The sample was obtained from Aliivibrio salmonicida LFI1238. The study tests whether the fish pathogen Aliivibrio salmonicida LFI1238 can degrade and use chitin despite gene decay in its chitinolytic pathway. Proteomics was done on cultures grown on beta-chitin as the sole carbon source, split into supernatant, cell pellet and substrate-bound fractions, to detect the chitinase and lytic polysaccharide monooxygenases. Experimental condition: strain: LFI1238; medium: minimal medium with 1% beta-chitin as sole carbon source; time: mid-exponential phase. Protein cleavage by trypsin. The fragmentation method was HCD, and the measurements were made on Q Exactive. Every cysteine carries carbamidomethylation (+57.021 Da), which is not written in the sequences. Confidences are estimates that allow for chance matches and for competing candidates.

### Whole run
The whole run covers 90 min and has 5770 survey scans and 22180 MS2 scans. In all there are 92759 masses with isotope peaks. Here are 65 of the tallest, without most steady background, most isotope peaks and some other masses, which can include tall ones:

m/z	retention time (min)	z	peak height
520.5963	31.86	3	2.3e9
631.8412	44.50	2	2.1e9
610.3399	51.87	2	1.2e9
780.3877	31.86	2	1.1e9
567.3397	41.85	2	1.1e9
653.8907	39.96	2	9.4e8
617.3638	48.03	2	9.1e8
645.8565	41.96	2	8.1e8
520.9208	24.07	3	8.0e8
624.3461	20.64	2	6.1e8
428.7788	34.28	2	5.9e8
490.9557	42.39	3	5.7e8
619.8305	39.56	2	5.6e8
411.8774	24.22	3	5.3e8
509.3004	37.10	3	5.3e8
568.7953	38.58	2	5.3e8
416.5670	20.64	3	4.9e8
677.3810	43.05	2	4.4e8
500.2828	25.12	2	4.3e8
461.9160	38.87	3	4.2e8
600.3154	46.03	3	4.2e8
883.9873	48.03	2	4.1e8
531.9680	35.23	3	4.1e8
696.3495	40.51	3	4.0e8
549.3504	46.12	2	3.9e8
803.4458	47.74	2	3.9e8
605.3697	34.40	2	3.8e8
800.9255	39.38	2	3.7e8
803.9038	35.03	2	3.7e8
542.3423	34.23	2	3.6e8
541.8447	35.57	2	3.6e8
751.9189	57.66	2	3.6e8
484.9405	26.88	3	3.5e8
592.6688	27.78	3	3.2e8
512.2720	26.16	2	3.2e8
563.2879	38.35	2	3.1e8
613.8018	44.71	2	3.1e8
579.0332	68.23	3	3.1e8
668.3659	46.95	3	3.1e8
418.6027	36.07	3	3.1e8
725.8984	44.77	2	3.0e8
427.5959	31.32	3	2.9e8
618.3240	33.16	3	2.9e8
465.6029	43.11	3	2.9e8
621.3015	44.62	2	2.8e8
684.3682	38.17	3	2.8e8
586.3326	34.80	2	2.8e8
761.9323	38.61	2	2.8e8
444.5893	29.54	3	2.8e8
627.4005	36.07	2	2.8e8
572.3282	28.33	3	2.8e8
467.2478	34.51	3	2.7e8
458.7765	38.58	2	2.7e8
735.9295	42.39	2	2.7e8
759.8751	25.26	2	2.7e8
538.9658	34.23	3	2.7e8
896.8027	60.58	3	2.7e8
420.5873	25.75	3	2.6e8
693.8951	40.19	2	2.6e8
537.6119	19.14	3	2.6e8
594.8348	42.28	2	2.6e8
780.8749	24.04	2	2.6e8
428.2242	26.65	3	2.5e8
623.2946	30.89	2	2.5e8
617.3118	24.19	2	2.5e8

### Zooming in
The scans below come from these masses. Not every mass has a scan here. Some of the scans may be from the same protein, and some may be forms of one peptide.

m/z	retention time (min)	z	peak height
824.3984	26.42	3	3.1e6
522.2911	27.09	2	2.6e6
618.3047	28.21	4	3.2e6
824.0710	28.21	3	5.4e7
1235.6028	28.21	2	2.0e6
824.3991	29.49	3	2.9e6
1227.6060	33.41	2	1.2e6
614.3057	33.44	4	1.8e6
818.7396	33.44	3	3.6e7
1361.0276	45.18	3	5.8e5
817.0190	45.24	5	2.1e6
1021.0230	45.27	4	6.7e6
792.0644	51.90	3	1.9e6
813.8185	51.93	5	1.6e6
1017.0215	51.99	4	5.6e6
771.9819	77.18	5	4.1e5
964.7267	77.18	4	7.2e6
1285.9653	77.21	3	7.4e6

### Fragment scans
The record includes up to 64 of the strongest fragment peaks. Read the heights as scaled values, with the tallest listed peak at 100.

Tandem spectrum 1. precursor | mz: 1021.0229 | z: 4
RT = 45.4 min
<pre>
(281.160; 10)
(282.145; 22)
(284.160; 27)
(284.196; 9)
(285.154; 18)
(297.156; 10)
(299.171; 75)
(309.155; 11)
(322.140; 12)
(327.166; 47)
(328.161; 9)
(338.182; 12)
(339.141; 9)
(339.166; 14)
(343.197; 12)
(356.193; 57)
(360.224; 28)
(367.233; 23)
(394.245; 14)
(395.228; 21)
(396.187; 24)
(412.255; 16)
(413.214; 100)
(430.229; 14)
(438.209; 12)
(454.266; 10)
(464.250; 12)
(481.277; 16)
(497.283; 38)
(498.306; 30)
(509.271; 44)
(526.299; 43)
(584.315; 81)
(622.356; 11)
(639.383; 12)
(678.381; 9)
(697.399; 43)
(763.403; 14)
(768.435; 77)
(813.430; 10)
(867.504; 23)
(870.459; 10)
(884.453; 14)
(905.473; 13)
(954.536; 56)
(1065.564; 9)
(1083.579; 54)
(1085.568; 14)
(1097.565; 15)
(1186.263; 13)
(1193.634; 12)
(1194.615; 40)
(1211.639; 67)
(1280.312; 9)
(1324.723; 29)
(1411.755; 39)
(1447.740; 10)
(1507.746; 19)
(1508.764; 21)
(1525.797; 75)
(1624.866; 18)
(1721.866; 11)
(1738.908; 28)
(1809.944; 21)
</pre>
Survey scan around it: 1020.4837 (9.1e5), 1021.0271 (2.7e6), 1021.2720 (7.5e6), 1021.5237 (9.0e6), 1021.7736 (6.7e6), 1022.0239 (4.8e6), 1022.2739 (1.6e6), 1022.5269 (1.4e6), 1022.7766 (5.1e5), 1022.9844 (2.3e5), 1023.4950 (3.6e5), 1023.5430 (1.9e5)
Proposed sequence: NIQGIISTLQAQSEKANDNM(ox)VANVNSIQESVALSHNVK
Posterior probability: 99%
Other contenders: none found
Source protein: Methyl-accepting chemotaxis protein (VSAL_II0170, B6EQF2)
Peaks accounted for: y3 360.224, y4 497.283, y5 584.315, y6 697.399, y7 768.435, y8 867.504, y9 954.536, y10 1083.579, y11 1211.639, y12 1324.723, y13 1411.755, y14 1525.797, y14++ 763.403, y14+++ 509.271, y15 1624.866, y16 1738.908, y17 1809.944, y17++ 905.473, b3 356.193, b4 413.214, b5 526.299, b6 639.383, y3-NH3 343.197, y10-H2O 1065.564, y11-H2O 1193.634, y11-NH3 1194.615, y14-NH3 1508.764, b3-H2O 338.182, b3-NH3 339.166, b4-NH3 396.187, b6-NH3 622.356, a5 498.306, internal-GII 284.196, internal-VAN 285.154, internal-IQG 299.171, internal-QAQ 328.161, internal-SHN 339.141, internal-IQGI 412.255, internal-STLQ 430.229, internal-SHNV 438.209

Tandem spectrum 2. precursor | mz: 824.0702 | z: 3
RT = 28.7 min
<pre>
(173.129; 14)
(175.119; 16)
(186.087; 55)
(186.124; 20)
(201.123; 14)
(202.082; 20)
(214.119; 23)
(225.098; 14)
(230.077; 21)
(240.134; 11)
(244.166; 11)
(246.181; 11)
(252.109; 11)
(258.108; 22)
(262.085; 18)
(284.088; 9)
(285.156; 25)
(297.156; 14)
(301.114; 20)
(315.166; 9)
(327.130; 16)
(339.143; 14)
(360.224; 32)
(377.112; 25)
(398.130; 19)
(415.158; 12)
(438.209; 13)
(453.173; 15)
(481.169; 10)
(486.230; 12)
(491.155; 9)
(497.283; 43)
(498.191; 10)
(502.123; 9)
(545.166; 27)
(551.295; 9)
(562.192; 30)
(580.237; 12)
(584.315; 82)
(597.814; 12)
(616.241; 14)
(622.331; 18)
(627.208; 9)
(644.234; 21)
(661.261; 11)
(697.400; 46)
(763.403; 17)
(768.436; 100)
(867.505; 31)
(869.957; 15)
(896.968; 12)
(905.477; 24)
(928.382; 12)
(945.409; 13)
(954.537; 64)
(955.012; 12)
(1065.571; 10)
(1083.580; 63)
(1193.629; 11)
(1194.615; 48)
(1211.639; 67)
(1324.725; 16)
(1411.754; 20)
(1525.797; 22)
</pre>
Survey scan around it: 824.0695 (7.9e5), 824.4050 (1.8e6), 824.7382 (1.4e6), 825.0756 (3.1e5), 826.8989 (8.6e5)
Relative to scan 1, this peptide measures about 1610.87 Da lighter. Shared peaks include that scan's y9, y10, y11, y12, y13, y14, y14++ and y17++.
Proposed sequence: ANDNM(ox)VANVNSIQESVALSHNVK
Posterior probability: 99%
Other contenders: none found
Source protein: Methyl-accepting chemotaxis protein (VSAL_II0170, B6EQF2)
Peaks accounted for: y2 246.181, y3 360.224, y4 497.283, y5 584.315, y6 697.400, y7 768.436, y8 867.505, y9 954.537, y10 1083.580, y11 1211.639, y12 1324.725, y13 1411.754, y14 1525.797, y14++ 763.403, y16++ 869.957, y17++ 905.477, y18++ 955.012, b2 186.087, b3 301.114, b4 415.158, b5 562.192, b6 661.261, b9 945.409, y10-H2O 1065.571, y11-H2O 1193.629, y11-NH3 1194.615, y11-NH3++ 597.814, y17-NH3++ 896.968, b3-NH3 284.088, b4-NH3 398.130, b5-CH4SO 498.191, b5-NH3 545.166, b6-NH3 644.234, b9-NH3 928.382, internal-SI-CO 173.129, internal-NV-CO 186.124, internal-SI 201.123, internal-NS 202.082, internal-NV 214.119, internal-SH 225.098, internal-ND 230.077, internal-HN 252.109, internal-QE 258.108, internal-NM(ox) 262.085, internal-VAN 285.156, internal-NSI-H2O 297.156, internal-NSI 315.166, internal-SHN 339.143, internal-DNM(ox) 377.112, internal-SHNV 438.209, internal-NDNM(ox) 491.155

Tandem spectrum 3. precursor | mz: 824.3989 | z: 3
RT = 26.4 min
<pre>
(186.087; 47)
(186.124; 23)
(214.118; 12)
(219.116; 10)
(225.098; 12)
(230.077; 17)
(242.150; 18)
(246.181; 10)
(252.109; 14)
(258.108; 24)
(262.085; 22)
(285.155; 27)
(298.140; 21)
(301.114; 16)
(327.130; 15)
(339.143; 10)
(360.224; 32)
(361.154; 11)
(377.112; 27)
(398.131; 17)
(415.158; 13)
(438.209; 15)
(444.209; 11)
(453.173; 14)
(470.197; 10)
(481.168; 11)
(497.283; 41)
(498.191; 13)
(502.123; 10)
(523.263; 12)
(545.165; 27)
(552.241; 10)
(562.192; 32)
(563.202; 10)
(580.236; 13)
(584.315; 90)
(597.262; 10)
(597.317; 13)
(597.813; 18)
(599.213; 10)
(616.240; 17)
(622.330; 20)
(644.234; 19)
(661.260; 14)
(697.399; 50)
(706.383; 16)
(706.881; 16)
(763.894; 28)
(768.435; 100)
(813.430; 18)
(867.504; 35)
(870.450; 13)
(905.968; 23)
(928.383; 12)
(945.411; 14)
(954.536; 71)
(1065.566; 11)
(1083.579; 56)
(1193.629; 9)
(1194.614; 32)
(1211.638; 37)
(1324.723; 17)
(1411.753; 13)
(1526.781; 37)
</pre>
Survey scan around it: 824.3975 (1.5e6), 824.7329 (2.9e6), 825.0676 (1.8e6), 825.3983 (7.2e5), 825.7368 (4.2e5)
Compared with scan 2, this peptide measures about 0.99 Da heavier. The peaks in common include scan 2's y6, y7, y8, y9, y10, y11, y12 and y13. Shifted by that mass, divided by the ion's charge: scan 2's y14 to 1526.781, y14++ to 763.894, y16++ to 870.450, y17++ to 905.968.
Proposed sequence: ANDNM(ox)VANVN(deam)SIQESVALSHNVK
Posterior probability: 99%
Other contenders: none found
Source protein: Methyl-accepting chemotaxis protein (VSAL_II0170, B6EQF2)
Peaks accounted for: y2 246.181, y3 360.224, y4 497.283, y5 584.315, y6 697.399, y7 768.435, y8 867.504, y9 954.536, y10 1083.579, y11 1211.638, y12 1324.723, y13 1411.753, y13++ 706.383, y14 1526.781, y14++ 763.894, y15++ 813.430, y16++ 870.450, y17++ 905.968, b2 186.087, b3 301.114, b4 415.158, b5 562.192, b6 661.260, b9 945.411, y10-H2O 1065.566, y11-H2O 1193.629, y11-NH3 1194.614, y11-H2O++ 597.317, y11-NH3++ 597.813, b4-NH3 398.131, b5-CH4SO 498.191, b5-NH3 545.165, b6-CH4SO 597.262, b6-NH3 644.234, b9-NH3 928.383, internal-NV-CO 186.124, internal-NV 214.118, internal-SH 225.098, internal-ND 230.077, internal-IQ 242.150, internal-HN 252.109, internal-QE 258.108, internal-NM(ox) 262.085, internal-VAN 285.155, internal-SHN 339.143, internal-NM(ox)V 361.154, internal-DNM(ox) 377.112, internal-SHNV 438.209, internal-N(deam)SIQ 444.209, y13++ isotope 706.881

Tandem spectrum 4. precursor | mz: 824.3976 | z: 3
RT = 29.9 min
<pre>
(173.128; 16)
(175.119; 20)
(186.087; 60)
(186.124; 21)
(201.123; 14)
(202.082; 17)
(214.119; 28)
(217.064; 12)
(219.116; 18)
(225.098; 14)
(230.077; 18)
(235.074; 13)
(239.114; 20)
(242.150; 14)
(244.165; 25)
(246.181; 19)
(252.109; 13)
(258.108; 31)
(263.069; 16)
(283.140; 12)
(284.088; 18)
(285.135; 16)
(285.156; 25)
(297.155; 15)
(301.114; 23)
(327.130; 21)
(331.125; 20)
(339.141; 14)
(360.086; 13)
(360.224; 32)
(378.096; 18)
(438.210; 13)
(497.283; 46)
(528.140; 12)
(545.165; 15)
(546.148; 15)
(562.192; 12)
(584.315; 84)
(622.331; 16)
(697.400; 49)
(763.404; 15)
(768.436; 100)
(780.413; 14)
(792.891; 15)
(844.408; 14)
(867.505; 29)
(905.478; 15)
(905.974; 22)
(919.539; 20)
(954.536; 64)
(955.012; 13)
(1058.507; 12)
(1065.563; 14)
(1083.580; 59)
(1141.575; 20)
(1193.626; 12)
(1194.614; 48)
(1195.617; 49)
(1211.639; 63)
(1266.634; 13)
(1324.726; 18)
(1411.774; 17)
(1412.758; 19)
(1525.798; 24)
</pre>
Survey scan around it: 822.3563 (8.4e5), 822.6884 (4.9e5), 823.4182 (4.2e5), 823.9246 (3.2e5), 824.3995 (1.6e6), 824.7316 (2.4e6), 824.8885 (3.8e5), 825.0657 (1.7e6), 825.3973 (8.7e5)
Proposed sequence: ANDN(deam)M(ox)VANVNSIQESVALSHNVK
Posterior probability: 45%
Other contenders: ANDNM(ox)VANVNSIQESVALSHNVK at M+1 30%; ANDNM(ox)VAN(deam)VNSIQESVALSHNVK 20%
Source protein: Methyl-accepting chemotaxis protein (VSAL_II0170, B6EQF2)
Peaks accounted for (top candidate): y2 246.181, y3 360.224, y4 497.283, y5 584.315, y6 697.400, y7 768.436, y8 867.505, y9 954.536, y10 1083.580, y11 1211.639, y12 1324.726, y14 1525.798, y14++ 763.404, y17++ 905.478, y18++ 955.012, b2 186.087, b3 301.114, y10-H2O 1065.563, y11-H2O 1193.626, y11-NH3 1194.614, b3-NH3 284.088, b5-H2O 545.165, b5-NH3 546.148, internal-SI-CO 173.128, internal-NV-CO 186.124, internal-SI 201.123, internal-NS 202.082, internal-NV 214.119, internal-SH 225.098, internal-ND 230.077, internal-N(deam)M(ox)-CO 235.074, internal-IQ 242.150, internal-HN 252.109, internal-QE 258.108, internal-N(deam)M(ox) 263.069, internal-VAN 285.156, internal-SHN 339.141, internal-DN(deam)M(ox) 378.096, internal-SHNV 438.210, y17++ isotope 905.974, y11-NH3 isotope 1195.617

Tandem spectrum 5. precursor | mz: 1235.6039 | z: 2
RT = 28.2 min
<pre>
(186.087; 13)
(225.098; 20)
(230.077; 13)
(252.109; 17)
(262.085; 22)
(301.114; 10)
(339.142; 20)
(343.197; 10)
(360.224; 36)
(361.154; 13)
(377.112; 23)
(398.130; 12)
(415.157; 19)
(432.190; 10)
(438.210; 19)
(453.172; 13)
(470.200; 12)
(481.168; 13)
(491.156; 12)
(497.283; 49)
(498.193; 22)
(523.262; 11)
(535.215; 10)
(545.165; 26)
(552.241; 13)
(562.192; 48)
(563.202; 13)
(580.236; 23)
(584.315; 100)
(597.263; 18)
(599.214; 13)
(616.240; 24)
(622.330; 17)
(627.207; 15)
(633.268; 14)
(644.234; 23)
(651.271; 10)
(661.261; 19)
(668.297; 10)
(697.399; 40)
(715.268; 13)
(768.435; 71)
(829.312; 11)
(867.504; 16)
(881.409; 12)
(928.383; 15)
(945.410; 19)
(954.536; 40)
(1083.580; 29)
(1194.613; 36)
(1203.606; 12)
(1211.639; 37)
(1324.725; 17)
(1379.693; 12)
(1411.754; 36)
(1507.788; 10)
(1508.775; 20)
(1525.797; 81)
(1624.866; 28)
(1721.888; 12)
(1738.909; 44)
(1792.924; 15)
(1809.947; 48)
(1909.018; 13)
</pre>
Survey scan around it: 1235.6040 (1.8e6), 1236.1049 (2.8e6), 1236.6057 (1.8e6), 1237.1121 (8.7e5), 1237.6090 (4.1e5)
The same neutral mass as scan 2, in a different charge state. Recurring here: that scan's y7, y8, y9, y10, y11, y12, y13 and y14.
Proposed sequence: ANDNM(ox)VANVNSIQESVALSHNVK
Posterior probability: 99%
Other contenders: none found
Source protein: Methyl-accepting chemotaxis protein (VSAL_II0170, B6EQF2)
Peaks accounted for: y3 360.224, y4 497.283, y5 584.315, y6 697.399, y7 768.435, y8 867.504, y9 954.536, y10 1083.580, y11 1211.639, y12 1324.725, y13 1411.754, y14 1525.797, y15 1624.866, y16 1738.909, y17 1809.947, y18 1909.018, b2 186.087, b3 301.114, b4 415.157, b5 562.192, b6 661.261, b9 945.410, y3-NH3 343.197, y11-NH3 1194.613, y14-H2O 1507.788, y14-NH3 1508.775, y16-NH3 1721.888, y17-NH3 1792.924, b4-NH3 398.130, b5-CH4SO 498.193, b5-NH3 545.165, b6-CH4SO 597.263, b6-NH3 644.234, b7-CH4SO 668.297, b7-NH3 715.268, b8-NH3 829.312, b9-CH4SO 881.409, b9-NH3 928.383, a6 633.268, parent-CH4SO++ 1203.606, internal-SH 225.098, internal-ND 230.077, internal-HN 252.109, internal-NM(ox) 262.085, internal-SHN 339.142, internal-NM(ox)V 361.154, internal-DNM(ox) 377.112, internal-NM(ox)VA 432.190, internal-SHNV 438.210, internal-NDNM(ox) 491.156

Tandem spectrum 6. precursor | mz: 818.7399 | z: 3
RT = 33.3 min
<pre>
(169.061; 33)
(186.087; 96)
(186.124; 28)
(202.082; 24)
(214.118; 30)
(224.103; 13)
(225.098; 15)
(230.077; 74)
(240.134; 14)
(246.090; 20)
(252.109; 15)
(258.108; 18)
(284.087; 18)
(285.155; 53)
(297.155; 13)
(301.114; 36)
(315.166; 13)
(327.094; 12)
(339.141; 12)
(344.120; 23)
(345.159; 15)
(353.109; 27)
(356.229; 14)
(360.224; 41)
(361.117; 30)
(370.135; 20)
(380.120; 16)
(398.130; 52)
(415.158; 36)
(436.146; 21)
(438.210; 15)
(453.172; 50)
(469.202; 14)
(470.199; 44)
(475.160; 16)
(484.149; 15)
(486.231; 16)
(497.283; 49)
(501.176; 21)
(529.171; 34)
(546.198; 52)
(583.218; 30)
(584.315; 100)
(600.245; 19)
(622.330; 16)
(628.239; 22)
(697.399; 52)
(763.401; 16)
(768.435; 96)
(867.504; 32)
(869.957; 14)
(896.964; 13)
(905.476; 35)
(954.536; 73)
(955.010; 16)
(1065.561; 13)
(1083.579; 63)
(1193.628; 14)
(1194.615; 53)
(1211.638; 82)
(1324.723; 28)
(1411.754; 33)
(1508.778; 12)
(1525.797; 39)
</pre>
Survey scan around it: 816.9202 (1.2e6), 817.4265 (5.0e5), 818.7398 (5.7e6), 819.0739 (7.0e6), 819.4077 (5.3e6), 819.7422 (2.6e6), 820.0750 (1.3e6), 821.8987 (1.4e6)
Relative to scan 2, this peptide measures about 15.99 Da lighter. Shared peaks include scan 2's y11, y12, y13, y14, y14++, y16++, y17++ and y18++. Shifted by that mass: that scan's b5 to 546.198.
Proposed sequence: ANDNMVANVNSIQESVALSHNVK
Posterior probability: 99%
Other contenders: none found
Source protein: Methyl-accepting chemotaxis protein (VSAL_II0170, B6EQF2)
Peaks accounted for: y3 360.224, y4 497.283, y5 584.315, y6 697.399, y7 768.435, y8 867.504, y9 954.536, y10 1083.579, y11 1211.638, y12 1324.723, y13 1411.754, y14 1525.797, y14++ 763.401, y16++ 869.957, y17++ 905.476, y18++ 955.010, b2 186.087, b3 301.114, b4 415.158, b5 546.198, y10-H2O 1065.561, y11-H2O 1193.628, y11-NH3 1194.615, y14-NH3 1508.778, y17-NH3++ 896.964, b2-NH3 169.061, b3-NH3 284.087, b4-NH3 398.130, b5-NH3 529.171, b6-NH3 628.239, internal-NV-CO 186.124, internal-NS 202.082, internal-NV 214.118, internal-SH 225.098, internal-ND 230.077, internal-NM 246.090, internal-HN 252.109, internal-QE 258.108, internal-VAN 285.155, internal-NSI-H2O 297.155, internal-NSI 315.166, internal-SHN 339.141, internal-NDN 344.120, internal-NMV 345.159, internal-DNM 361.117, internal-SHNV 438.210, internal-NDNM 475.160

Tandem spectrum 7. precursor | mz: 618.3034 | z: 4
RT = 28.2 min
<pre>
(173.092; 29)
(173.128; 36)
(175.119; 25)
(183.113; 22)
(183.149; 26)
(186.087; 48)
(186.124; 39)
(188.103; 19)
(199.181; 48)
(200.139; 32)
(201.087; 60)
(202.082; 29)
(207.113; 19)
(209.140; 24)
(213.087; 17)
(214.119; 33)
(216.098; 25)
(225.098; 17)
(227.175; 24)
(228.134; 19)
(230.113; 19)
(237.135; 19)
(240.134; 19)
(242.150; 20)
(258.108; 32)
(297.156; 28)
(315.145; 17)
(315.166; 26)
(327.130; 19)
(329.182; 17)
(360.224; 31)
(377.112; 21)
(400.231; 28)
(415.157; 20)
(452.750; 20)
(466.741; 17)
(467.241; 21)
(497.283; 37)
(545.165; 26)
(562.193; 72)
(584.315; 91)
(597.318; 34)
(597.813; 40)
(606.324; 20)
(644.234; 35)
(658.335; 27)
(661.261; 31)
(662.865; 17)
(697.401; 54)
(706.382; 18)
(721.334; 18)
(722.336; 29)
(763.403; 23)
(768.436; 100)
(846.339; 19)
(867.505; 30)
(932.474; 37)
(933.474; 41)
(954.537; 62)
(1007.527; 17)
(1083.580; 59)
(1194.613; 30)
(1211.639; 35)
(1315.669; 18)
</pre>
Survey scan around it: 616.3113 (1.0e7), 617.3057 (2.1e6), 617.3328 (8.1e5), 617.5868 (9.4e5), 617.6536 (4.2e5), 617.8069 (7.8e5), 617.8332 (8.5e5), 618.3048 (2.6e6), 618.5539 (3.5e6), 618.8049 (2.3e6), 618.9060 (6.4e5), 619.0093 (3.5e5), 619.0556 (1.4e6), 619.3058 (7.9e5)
The same neutral mass as scan 2, at another charge. Shared peaks include that scan's y5, y6, y7, y8, y9, y10, y11 and y14++.
Proposed sequence: ANDNM(ox)VANVNSIQESVALSHNVK
Posterior probability: 99%
Other contenders: none found
Source protein: Methyl-accepting chemotaxis protein (VSAL_II0170, B6EQF2)
Peaks accounted for: y3 360.224, y4 497.283, y5 584.315, y6 697.401, y7 768.436, y8 867.505, y9 954.537, y10 1083.580, y11 1211.639, y11++ 606.324, y12++ 662.865, y13++ 706.382, y14++ 763.403, b2 186.087, b4 415.157, b5 562.193, b6 661.261, b8 846.339, y11-NH3 1194.613, y11-H2O++ 597.318, y11-NH3++ 597.813, b5-NH3 545.165, b6-NH3 644.234, internal-NV-CO 186.124, internal-NS 202.082, internal-NV 214.119, internal-SH 225.098, internal-QE-CO 230.113, internal-IQ 242.150, internal-QE 258.108, internal-NSI-H2O 297.156, internal-NSI 315.166, internal-SIQ 329.182, internal-DNM(ox) 377.112

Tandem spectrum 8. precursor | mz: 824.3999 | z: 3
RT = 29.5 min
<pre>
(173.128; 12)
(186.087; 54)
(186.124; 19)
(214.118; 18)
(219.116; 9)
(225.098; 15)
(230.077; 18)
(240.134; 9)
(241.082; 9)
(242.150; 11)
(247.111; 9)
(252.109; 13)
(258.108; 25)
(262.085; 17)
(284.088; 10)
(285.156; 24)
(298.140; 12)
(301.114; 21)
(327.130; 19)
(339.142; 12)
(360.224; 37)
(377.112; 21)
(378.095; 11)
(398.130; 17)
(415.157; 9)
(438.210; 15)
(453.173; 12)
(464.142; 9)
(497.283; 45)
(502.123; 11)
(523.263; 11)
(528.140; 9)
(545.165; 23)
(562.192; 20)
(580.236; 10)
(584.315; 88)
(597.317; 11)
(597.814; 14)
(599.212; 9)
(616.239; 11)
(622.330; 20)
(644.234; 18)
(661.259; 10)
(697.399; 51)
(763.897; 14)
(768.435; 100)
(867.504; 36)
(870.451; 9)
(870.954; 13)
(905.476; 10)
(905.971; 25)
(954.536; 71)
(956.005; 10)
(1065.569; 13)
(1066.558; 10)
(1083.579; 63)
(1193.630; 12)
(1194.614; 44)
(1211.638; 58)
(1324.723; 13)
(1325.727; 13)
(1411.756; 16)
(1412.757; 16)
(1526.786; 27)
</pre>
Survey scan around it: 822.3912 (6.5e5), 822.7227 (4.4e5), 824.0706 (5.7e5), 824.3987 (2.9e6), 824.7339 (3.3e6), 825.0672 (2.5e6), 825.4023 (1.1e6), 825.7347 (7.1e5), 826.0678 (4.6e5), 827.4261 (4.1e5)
The same precursor as scan 3, but 3 min later. Shared peaks include scan 3's y10, y11, y12, y13, y14, y14++, y16++ and y17++.
Proposed sequence: ANDNM(ox)VANVN(deam)SIQESVALSHNVK
Posterior probability: 95%
Other contenders: none found
Source protein: Methyl-accepting chemotaxis protein (VSAL_II0170, B6EQF2)
Peaks accounted for: y3 360.224, y4 497.283, y5 584.315, y6 697.399, y7 768.435, y8 867.504, y9 954.536, y10 1083.579, y11 1211.638, y12 1324.723, y13 1411.756, y14 1526.786, y14++ 763.897, y16++ 870.451, y17++ 905.971, b2 186.087, b3 301.114, b4 415.157, b5 562.192, b6 661.259, y10-H2O 1065.569, y10-NH3 1066.558, y11-H2O 1193.630, y11-NH3 1194.614, y11-H2O++ 597.317, y11-NH3++ 597.814, b3-NH3 284.088, b4-NH3 398.130, b5-NH3 545.165, b6-NH3 644.234, internal-NV-CO 186.124, internal-NV 214.118, internal-M(ox)V-CO 219.116, internal-SH 225.098, internal-ND 230.077, internal-IQ 242.150, internal-M(ox)V 247.111, internal-HN 252.109, internal-QE 258.108, internal-NM(ox) 262.085, internal-VAN 285.156, internal-SHN 339.142, internal-DNM(ox) 377.112, internal-SHNV 438.210, y16++ isotope 870.954, y12 isotope 1325.727, y13 isotope 1412.757

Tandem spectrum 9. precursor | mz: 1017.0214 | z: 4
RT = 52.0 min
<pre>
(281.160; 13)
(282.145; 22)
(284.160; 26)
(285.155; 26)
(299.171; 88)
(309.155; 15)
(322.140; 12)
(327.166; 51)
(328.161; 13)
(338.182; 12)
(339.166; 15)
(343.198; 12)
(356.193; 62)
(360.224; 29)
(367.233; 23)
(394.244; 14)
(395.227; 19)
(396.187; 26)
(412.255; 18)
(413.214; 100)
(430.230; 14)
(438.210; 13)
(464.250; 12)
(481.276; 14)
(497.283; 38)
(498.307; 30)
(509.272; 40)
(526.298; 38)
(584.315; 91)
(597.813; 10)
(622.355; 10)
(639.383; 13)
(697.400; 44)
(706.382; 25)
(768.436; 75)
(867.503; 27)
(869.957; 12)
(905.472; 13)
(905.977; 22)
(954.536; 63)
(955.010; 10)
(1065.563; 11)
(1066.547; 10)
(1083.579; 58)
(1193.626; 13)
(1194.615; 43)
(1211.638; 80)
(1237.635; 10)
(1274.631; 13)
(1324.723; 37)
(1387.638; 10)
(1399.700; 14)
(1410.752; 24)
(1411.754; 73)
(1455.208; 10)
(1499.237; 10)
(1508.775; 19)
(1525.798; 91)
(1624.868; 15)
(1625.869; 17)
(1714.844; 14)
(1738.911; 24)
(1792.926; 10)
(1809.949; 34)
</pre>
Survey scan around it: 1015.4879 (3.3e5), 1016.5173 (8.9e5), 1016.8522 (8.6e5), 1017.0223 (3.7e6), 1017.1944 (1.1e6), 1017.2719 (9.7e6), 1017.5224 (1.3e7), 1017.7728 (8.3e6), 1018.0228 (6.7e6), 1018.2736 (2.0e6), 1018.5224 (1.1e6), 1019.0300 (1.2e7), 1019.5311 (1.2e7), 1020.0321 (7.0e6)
Compared with scan 1, this peptide measures about 16.01 Da lighter. Recurring here: scan 1's y12, y13, y14, y14+++, y15, y16, y17 and y17++.
Proposed sequence: NIQGIISTLQAQSEKANDNMVANVNSIQESVALSHNVK
Posterior probability: 99%
Other contenders: none found
Source protein: Methyl-accepting chemotaxis protein (VSAL_II0170, B6EQF2)
Peaks accounted for: y3 360.224, y4 497.283, y5 584.315, y6 697.400, y7 768.436, y8 867.503, y9 954.536, y10 1083.579, y11 1211.638, y12 1324.723, y13 1411.754, y13++ 706.382, y14 1525.798, y14+++ 509.272, y15 1624.868, y16 1738.911, y16++ 869.957, y17 1809.949, y17++ 905.472, y18++ 955.010, y26++ 1399.700, y28++ 1499.237, b3 356.193, b4 413.214, b5 526.298, b6 639.383, y3-NH3 343.198, y10-H2O 1065.563, y10-NH3 1066.547, y11-H2O 1193.626, y11-NH3 1194.615, y11-NH3++ 597.813, y14-NH3 1508.775, y17-NH3 1792.926, y27-NH3++ 1455.208, b3-H2O 338.182, b3-NH3 339.166, b4-NH3 396.187, b6-NH3 622.355, a5 498.307, internal-VAN 285.155, internal-IQG 299.171, internal-QAQ 328.161, internal-IQGI 412.255, internal-STLQ 430.230, internal-SHNV 438.210, y17++ isotope 905.977, y15 isotope 1625.869

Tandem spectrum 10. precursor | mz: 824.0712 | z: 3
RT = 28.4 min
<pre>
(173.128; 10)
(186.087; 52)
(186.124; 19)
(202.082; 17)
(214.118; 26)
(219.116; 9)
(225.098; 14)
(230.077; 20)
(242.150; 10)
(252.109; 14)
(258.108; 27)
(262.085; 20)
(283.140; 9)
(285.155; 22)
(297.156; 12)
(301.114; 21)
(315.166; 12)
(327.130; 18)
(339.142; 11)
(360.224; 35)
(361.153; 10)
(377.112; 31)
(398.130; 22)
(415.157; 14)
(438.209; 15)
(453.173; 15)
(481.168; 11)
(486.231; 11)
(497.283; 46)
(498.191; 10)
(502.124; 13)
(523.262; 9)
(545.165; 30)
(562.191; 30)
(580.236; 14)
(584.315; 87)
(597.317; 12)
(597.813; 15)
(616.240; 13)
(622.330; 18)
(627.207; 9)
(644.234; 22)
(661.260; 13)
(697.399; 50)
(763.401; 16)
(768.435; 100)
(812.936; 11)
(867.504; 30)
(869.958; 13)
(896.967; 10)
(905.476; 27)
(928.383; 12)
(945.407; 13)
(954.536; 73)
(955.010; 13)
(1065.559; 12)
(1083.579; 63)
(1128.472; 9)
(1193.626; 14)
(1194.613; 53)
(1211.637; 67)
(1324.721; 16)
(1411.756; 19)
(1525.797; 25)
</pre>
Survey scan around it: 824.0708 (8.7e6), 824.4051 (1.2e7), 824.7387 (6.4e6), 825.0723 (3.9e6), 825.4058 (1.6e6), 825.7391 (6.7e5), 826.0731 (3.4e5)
Same neutral mass as scan 5, in a different charge state and at about the same time. The peaks in common include scan 5's y7, y8, y9, y10, y11, y12, y13 and y14.
Proposed sequence: ANDNM(ox)VANVNSIQESVALSHNVK
Posterior probability: 99%
Other contenders: none found
Source protein: Methyl-accepting chemotaxis protein (VSAL_II0170, B6EQF2)
Peaks accounted for: y3 360.224, y4 497.283, y5 584.315, y6 697.399, y7 768.435, y8 867.504, y9 954.536, y10 1083.579, y11 1211.637, y12 1324.721, y13 1411.756, y14 1525.797, y14++ 763.401, y15++ 812.936, y16++ 869.958, y17++ 905.476, y18++ 955.010, b2 186.087, b3 301.114, b4 415.157, b5 562.191, b6 661.260, b9 945.407, y10-H2O 1065.559, y11-H2O 1193.626, y11-NH3 1194.613, y11-H2O++ 597.317, y11-NH3++ 597.813, y17-NH3++ 896.967, b4-NH3 398.130, b5-CH4SO 498.191, b5-NH3 545.165, b6-NH3 644.234, b9-NH3 928.383, b11-H2O 1128.472, internal-NV-CO 186.124, internal-NS 202.082, internal-NV 214.118, internal-SH 225.098, internal-ND 230.077, internal-IQ 242.150, internal-HN 252.109, internal-QE 258.108, internal-NM(ox) 262.085, internal-VAN 285.155, internal-NSI-H2O 297.156, internal-NSI 315.166, internal-SHN 339.142, internal-NM(ox)V 361.153, internal-DNM(ox) 377.112, internal-SHNV 438.209

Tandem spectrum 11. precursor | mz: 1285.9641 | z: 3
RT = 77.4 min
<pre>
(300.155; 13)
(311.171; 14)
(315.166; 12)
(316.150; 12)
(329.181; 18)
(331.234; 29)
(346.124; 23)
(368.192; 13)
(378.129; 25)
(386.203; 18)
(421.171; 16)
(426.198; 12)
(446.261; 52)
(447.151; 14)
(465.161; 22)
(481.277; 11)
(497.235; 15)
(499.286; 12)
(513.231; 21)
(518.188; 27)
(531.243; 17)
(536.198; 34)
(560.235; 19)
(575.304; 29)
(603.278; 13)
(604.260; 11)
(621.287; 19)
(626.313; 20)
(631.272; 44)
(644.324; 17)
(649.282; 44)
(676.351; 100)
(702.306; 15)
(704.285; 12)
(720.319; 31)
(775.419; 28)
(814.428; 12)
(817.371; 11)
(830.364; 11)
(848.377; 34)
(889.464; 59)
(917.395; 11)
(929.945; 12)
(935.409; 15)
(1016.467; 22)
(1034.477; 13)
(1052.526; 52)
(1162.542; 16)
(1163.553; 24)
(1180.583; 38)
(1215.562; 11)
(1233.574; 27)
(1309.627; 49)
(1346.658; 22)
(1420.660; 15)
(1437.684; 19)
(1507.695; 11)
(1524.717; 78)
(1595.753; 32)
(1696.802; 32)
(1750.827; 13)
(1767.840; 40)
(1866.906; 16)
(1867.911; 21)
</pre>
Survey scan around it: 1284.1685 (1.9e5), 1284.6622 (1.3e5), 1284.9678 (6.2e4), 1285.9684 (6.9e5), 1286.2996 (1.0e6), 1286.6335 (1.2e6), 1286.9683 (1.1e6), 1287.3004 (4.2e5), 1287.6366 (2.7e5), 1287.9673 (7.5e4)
Proposed sequence: ASFDDIAQSVQAISDINTLVATASQEQYNVTEDIAK
Posterior probability: 99%
Other contenders: none found
Source protein: Methyl-accepting chemotaxis protein (VSAL_II0170, B6EQF2)
Peaks accounted for: y3 331.234, y4 446.261, y5 575.304, y6 676.351, y7 775.419, y8 889.464, y9 1052.526, y10 1180.583, y11 1309.627, y12 1437.684, y13 1524.717, y14 1595.753, y15 1696.802, y16 1767.840, y17 1866.906, b4 421.171, b5 536.198, b6 649.282, b7 720.319, b8 848.377, b9 935.409, b10 1034.477, b11 1162.542, b12 1233.574, b13 1346.658, y10-NH3 1163.553, y12-NH3 1420.660, y13-NH3 1507.695, y16-NH3 1750.827, b5-H2O 518.188, b6-H2O 631.272, b7-H2O 702.306, b8-H2O 830.364, b9-H2O 917.395, b10-H2O 1016.467, b12-H2O 1215.562, a6 621.287, internal-DIA 300.155, internal-INT-H2O 311.171, internal-QSV 315.166, internal-ISD 316.150, internal-INT 329.181, internal-TED 346.124, internal-FDD 378.129, internal-AQSV 386.203, internal-SFDD 465.161, y17 isotope 1867.911

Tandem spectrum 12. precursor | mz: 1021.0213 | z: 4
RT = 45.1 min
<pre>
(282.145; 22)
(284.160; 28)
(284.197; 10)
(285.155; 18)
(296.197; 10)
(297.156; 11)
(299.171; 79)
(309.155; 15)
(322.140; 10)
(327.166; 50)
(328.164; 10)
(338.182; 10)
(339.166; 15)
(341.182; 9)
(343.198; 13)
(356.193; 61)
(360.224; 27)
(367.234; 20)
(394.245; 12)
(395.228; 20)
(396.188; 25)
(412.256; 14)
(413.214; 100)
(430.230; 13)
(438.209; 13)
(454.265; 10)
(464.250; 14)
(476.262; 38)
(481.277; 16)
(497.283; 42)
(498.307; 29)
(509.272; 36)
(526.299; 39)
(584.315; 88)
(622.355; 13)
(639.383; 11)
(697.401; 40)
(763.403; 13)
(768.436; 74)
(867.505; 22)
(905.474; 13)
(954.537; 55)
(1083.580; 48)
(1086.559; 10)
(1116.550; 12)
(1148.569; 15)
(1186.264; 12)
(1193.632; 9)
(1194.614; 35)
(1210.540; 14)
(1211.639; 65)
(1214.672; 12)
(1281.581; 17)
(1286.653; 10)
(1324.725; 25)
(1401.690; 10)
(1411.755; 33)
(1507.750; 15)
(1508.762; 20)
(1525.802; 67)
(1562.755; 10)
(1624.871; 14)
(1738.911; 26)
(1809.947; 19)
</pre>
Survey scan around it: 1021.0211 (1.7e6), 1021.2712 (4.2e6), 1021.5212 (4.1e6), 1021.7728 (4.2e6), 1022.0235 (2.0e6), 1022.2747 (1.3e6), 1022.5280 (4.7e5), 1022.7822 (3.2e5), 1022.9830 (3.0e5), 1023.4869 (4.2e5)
The same precursor as scan 1 and at about the same time. Shared peaks include scan 1's y13, y14, y14++, y14+++, y15, y16, y17 and y17++.
Proposed sequence: NIQGIISTLQAQSEKANDNM(ox)VANVNSIQESVALSHNVK
Posterior probability: 99%
Other contenders: none found
Source protein: Methyl-accepting chemotaxis protein (VSAL_II0170, B6EQF2)
Peaks accounted for: y3 360.224, y4 497.283, y5 584.315, y6 697.401, y7 768.436, y8 867.505, y9 954.537, y10 1083.580, y11 1211.639, y12 1324.725, y13 1411.755, y14 1525.802, y14++ 763.403, y14+++ 509.272, y15 1624.871, y16 1738.911, y17 1809.947, y17++ 905.474, b3 356.193, b4 413.214, b5 526.299, b6 639.383, y3-NH3 343.198, y11-H2O 1193.632, y11-NH3 1194.614, y14-NH3 1508.762, y29-NH3++ 1562.755, b3-H2O 338.182, b3-NH3 339.166, b4-NH3 396.188, b6-NH3 622.355, a5 498.307, internal-GII 284.197, internal-VAN 285.155, internal-IQG 299.171, internal-QAQ 328.164, internal-IQGI 412.256, internal-STLQ 430.230, internal-SHNV 438.209

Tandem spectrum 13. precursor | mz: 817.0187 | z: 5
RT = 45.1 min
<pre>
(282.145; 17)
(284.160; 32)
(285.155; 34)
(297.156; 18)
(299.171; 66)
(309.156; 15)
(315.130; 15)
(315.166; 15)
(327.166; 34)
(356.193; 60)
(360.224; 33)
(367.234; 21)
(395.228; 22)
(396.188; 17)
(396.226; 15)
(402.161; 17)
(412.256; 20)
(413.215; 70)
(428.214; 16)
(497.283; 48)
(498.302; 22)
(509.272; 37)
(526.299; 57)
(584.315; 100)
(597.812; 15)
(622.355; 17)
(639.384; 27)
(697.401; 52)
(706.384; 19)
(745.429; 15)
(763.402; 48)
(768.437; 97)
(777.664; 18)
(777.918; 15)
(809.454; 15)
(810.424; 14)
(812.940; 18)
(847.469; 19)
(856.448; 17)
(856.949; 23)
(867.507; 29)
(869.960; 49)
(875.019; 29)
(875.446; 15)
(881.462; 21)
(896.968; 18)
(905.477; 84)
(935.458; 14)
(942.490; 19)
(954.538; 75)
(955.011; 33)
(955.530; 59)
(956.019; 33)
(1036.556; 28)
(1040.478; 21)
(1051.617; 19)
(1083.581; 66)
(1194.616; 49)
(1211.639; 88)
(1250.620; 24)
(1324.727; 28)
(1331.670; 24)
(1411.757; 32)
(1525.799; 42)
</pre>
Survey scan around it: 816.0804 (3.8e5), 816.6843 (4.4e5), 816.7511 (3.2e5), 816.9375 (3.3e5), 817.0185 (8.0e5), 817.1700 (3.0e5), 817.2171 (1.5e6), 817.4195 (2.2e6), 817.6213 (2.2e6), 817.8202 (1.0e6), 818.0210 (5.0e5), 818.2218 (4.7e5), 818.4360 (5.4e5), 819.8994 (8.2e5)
Same neutral mass as scan 12, at another charge and at about the same time. Recurring here: that scan's y10, y11, y12, y13, y14, y14++, y14+++ and y17++.
Proposed sequence: NIQGIISTLQAQSEKANDNM(ox)VANVNSIQESVALSHNVK
Posterior probability: 99%
Other contenders: none found
Source protein: Methyl-accepting chemotaxis protein (VSAL_II0170, B6EQF2)
Peaks accounted for: y3 360.224, y4 497.283, y5 584.315, y6 697.401, y7 768.437, y8 867.507, y9 954.538, y10 1083.581, y11 1211.639, y12 1324.727, y13 1411.757, y13++ 706.384, y14 1525.799, y14++ 763.402, y14+++ 509.272, y15++ 812.940, y16++ 869.960, y17++ 905.477, y18++ 955.011, b3 356.193, b4 413.215, b5 526.299, b6 639.384, y11-NH3 1194.616, y11-NH3++ 597.812, y17-NH3++ 896.968, b4-NH3 396.188, b6-NH3 622.355, b8-H2O 809.454, a5 498.302, internal-VAN 285.155, internal-NSI-H2O 297.156, internal-IQG 299.171, internal-NSI 315.166, internal-IQGI 412.256

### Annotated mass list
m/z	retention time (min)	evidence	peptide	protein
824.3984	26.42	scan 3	ANDNM(ox)VANVN(deam)SIQESVALSHNVK	Methyl-accepting chemotaxis protein (B6EQF2)
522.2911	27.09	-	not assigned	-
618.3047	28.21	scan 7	ANDNM(ox)VANVNSIQESVALSHNVK	Methyl-accepting chemotaxis protein (B6EQF2)
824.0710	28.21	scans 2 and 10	ANDNM(ox)VANVNSIQESVALSHNVK	Methyl-accepting chemotaxis protein (B6EQF2)
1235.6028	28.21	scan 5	ANDNM(ox)VANVNSIQESVALSHNVK	Methyl-accepting chemotaxis protein (B6EQF2)
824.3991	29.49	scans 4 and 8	ANDNM(ox)VANVN(deam)SIQESVALSHNVK	Methyl-accepting chemotaxis protein (B6EQF2)
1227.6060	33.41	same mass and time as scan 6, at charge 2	ANDNMVANVNSIQESVALSHNVK	Methyl-accepting chemotaxis protein (B6EQF2)
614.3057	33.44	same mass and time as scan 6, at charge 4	ANDNMVANVNSIQESVALSHNVK	Methyl-accepting chemotaxis protein (B6EQF2)
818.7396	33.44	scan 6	ANDNMVANVNSIQESVALSHNVK	Methyl-accepting chemotaxis protein (B6EQF2)
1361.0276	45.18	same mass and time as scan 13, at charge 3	NIQGIISTLQAQSEKANDNM(ox)VANVNSIQESVALSHNVK	Methyl-accepting chemotaxis protein (B6EQF2)
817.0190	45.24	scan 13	NIQGIISTLQAQSEKANDNM(ox)VANVNSIQESVALSHNVK	Methyl-accepting chemotaxis protein (B6EQF2)
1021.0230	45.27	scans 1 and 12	NIQGIISTLQAQSEKANDNM(ox)VANVNSIQESVALSHNVK	Methyl-accepting chemotaxis protein (B6EQF2)
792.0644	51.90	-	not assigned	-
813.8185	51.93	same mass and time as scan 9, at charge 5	NIQGIISTLQAQSEKANDNMVANVNSIQESVALSHNVK	Methyl-accepting chemotaxis protein (B6EQF2)
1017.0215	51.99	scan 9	NIQGIISTLQAQSEKANDNMVANVNSIQESVALSHNVK	Methyl-accepting chemotaxis protein (B6EQF2)
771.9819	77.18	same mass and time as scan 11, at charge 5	ASFDDIAQSVQAISDINTLVATASQEQYNVTEDIAK	Methyl-accepting chemotaxis protein (B6EQF2)
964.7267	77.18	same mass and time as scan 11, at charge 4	ASFDDIAQSVQAISDINTLVATASQEQYNVTEDIAK	Methyl-accepting chemotaxis protein (B6EQF2)
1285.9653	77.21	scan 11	ASFDDIAQSVQAISDINTLVATASQEQYNVTEDIAK	Methyl-accepting chemotaxis protein (B6EQF2)

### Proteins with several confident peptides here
- Scans 1, 2, 3, 4, 5, 6, 7, 8, 9, 10, 11, 12 and 13: 3 peptides of Methyl-accepting chemotaxis protein (VSAL_II0170, B6EQF2). These scans cover residues 427-500 of its 543 residues.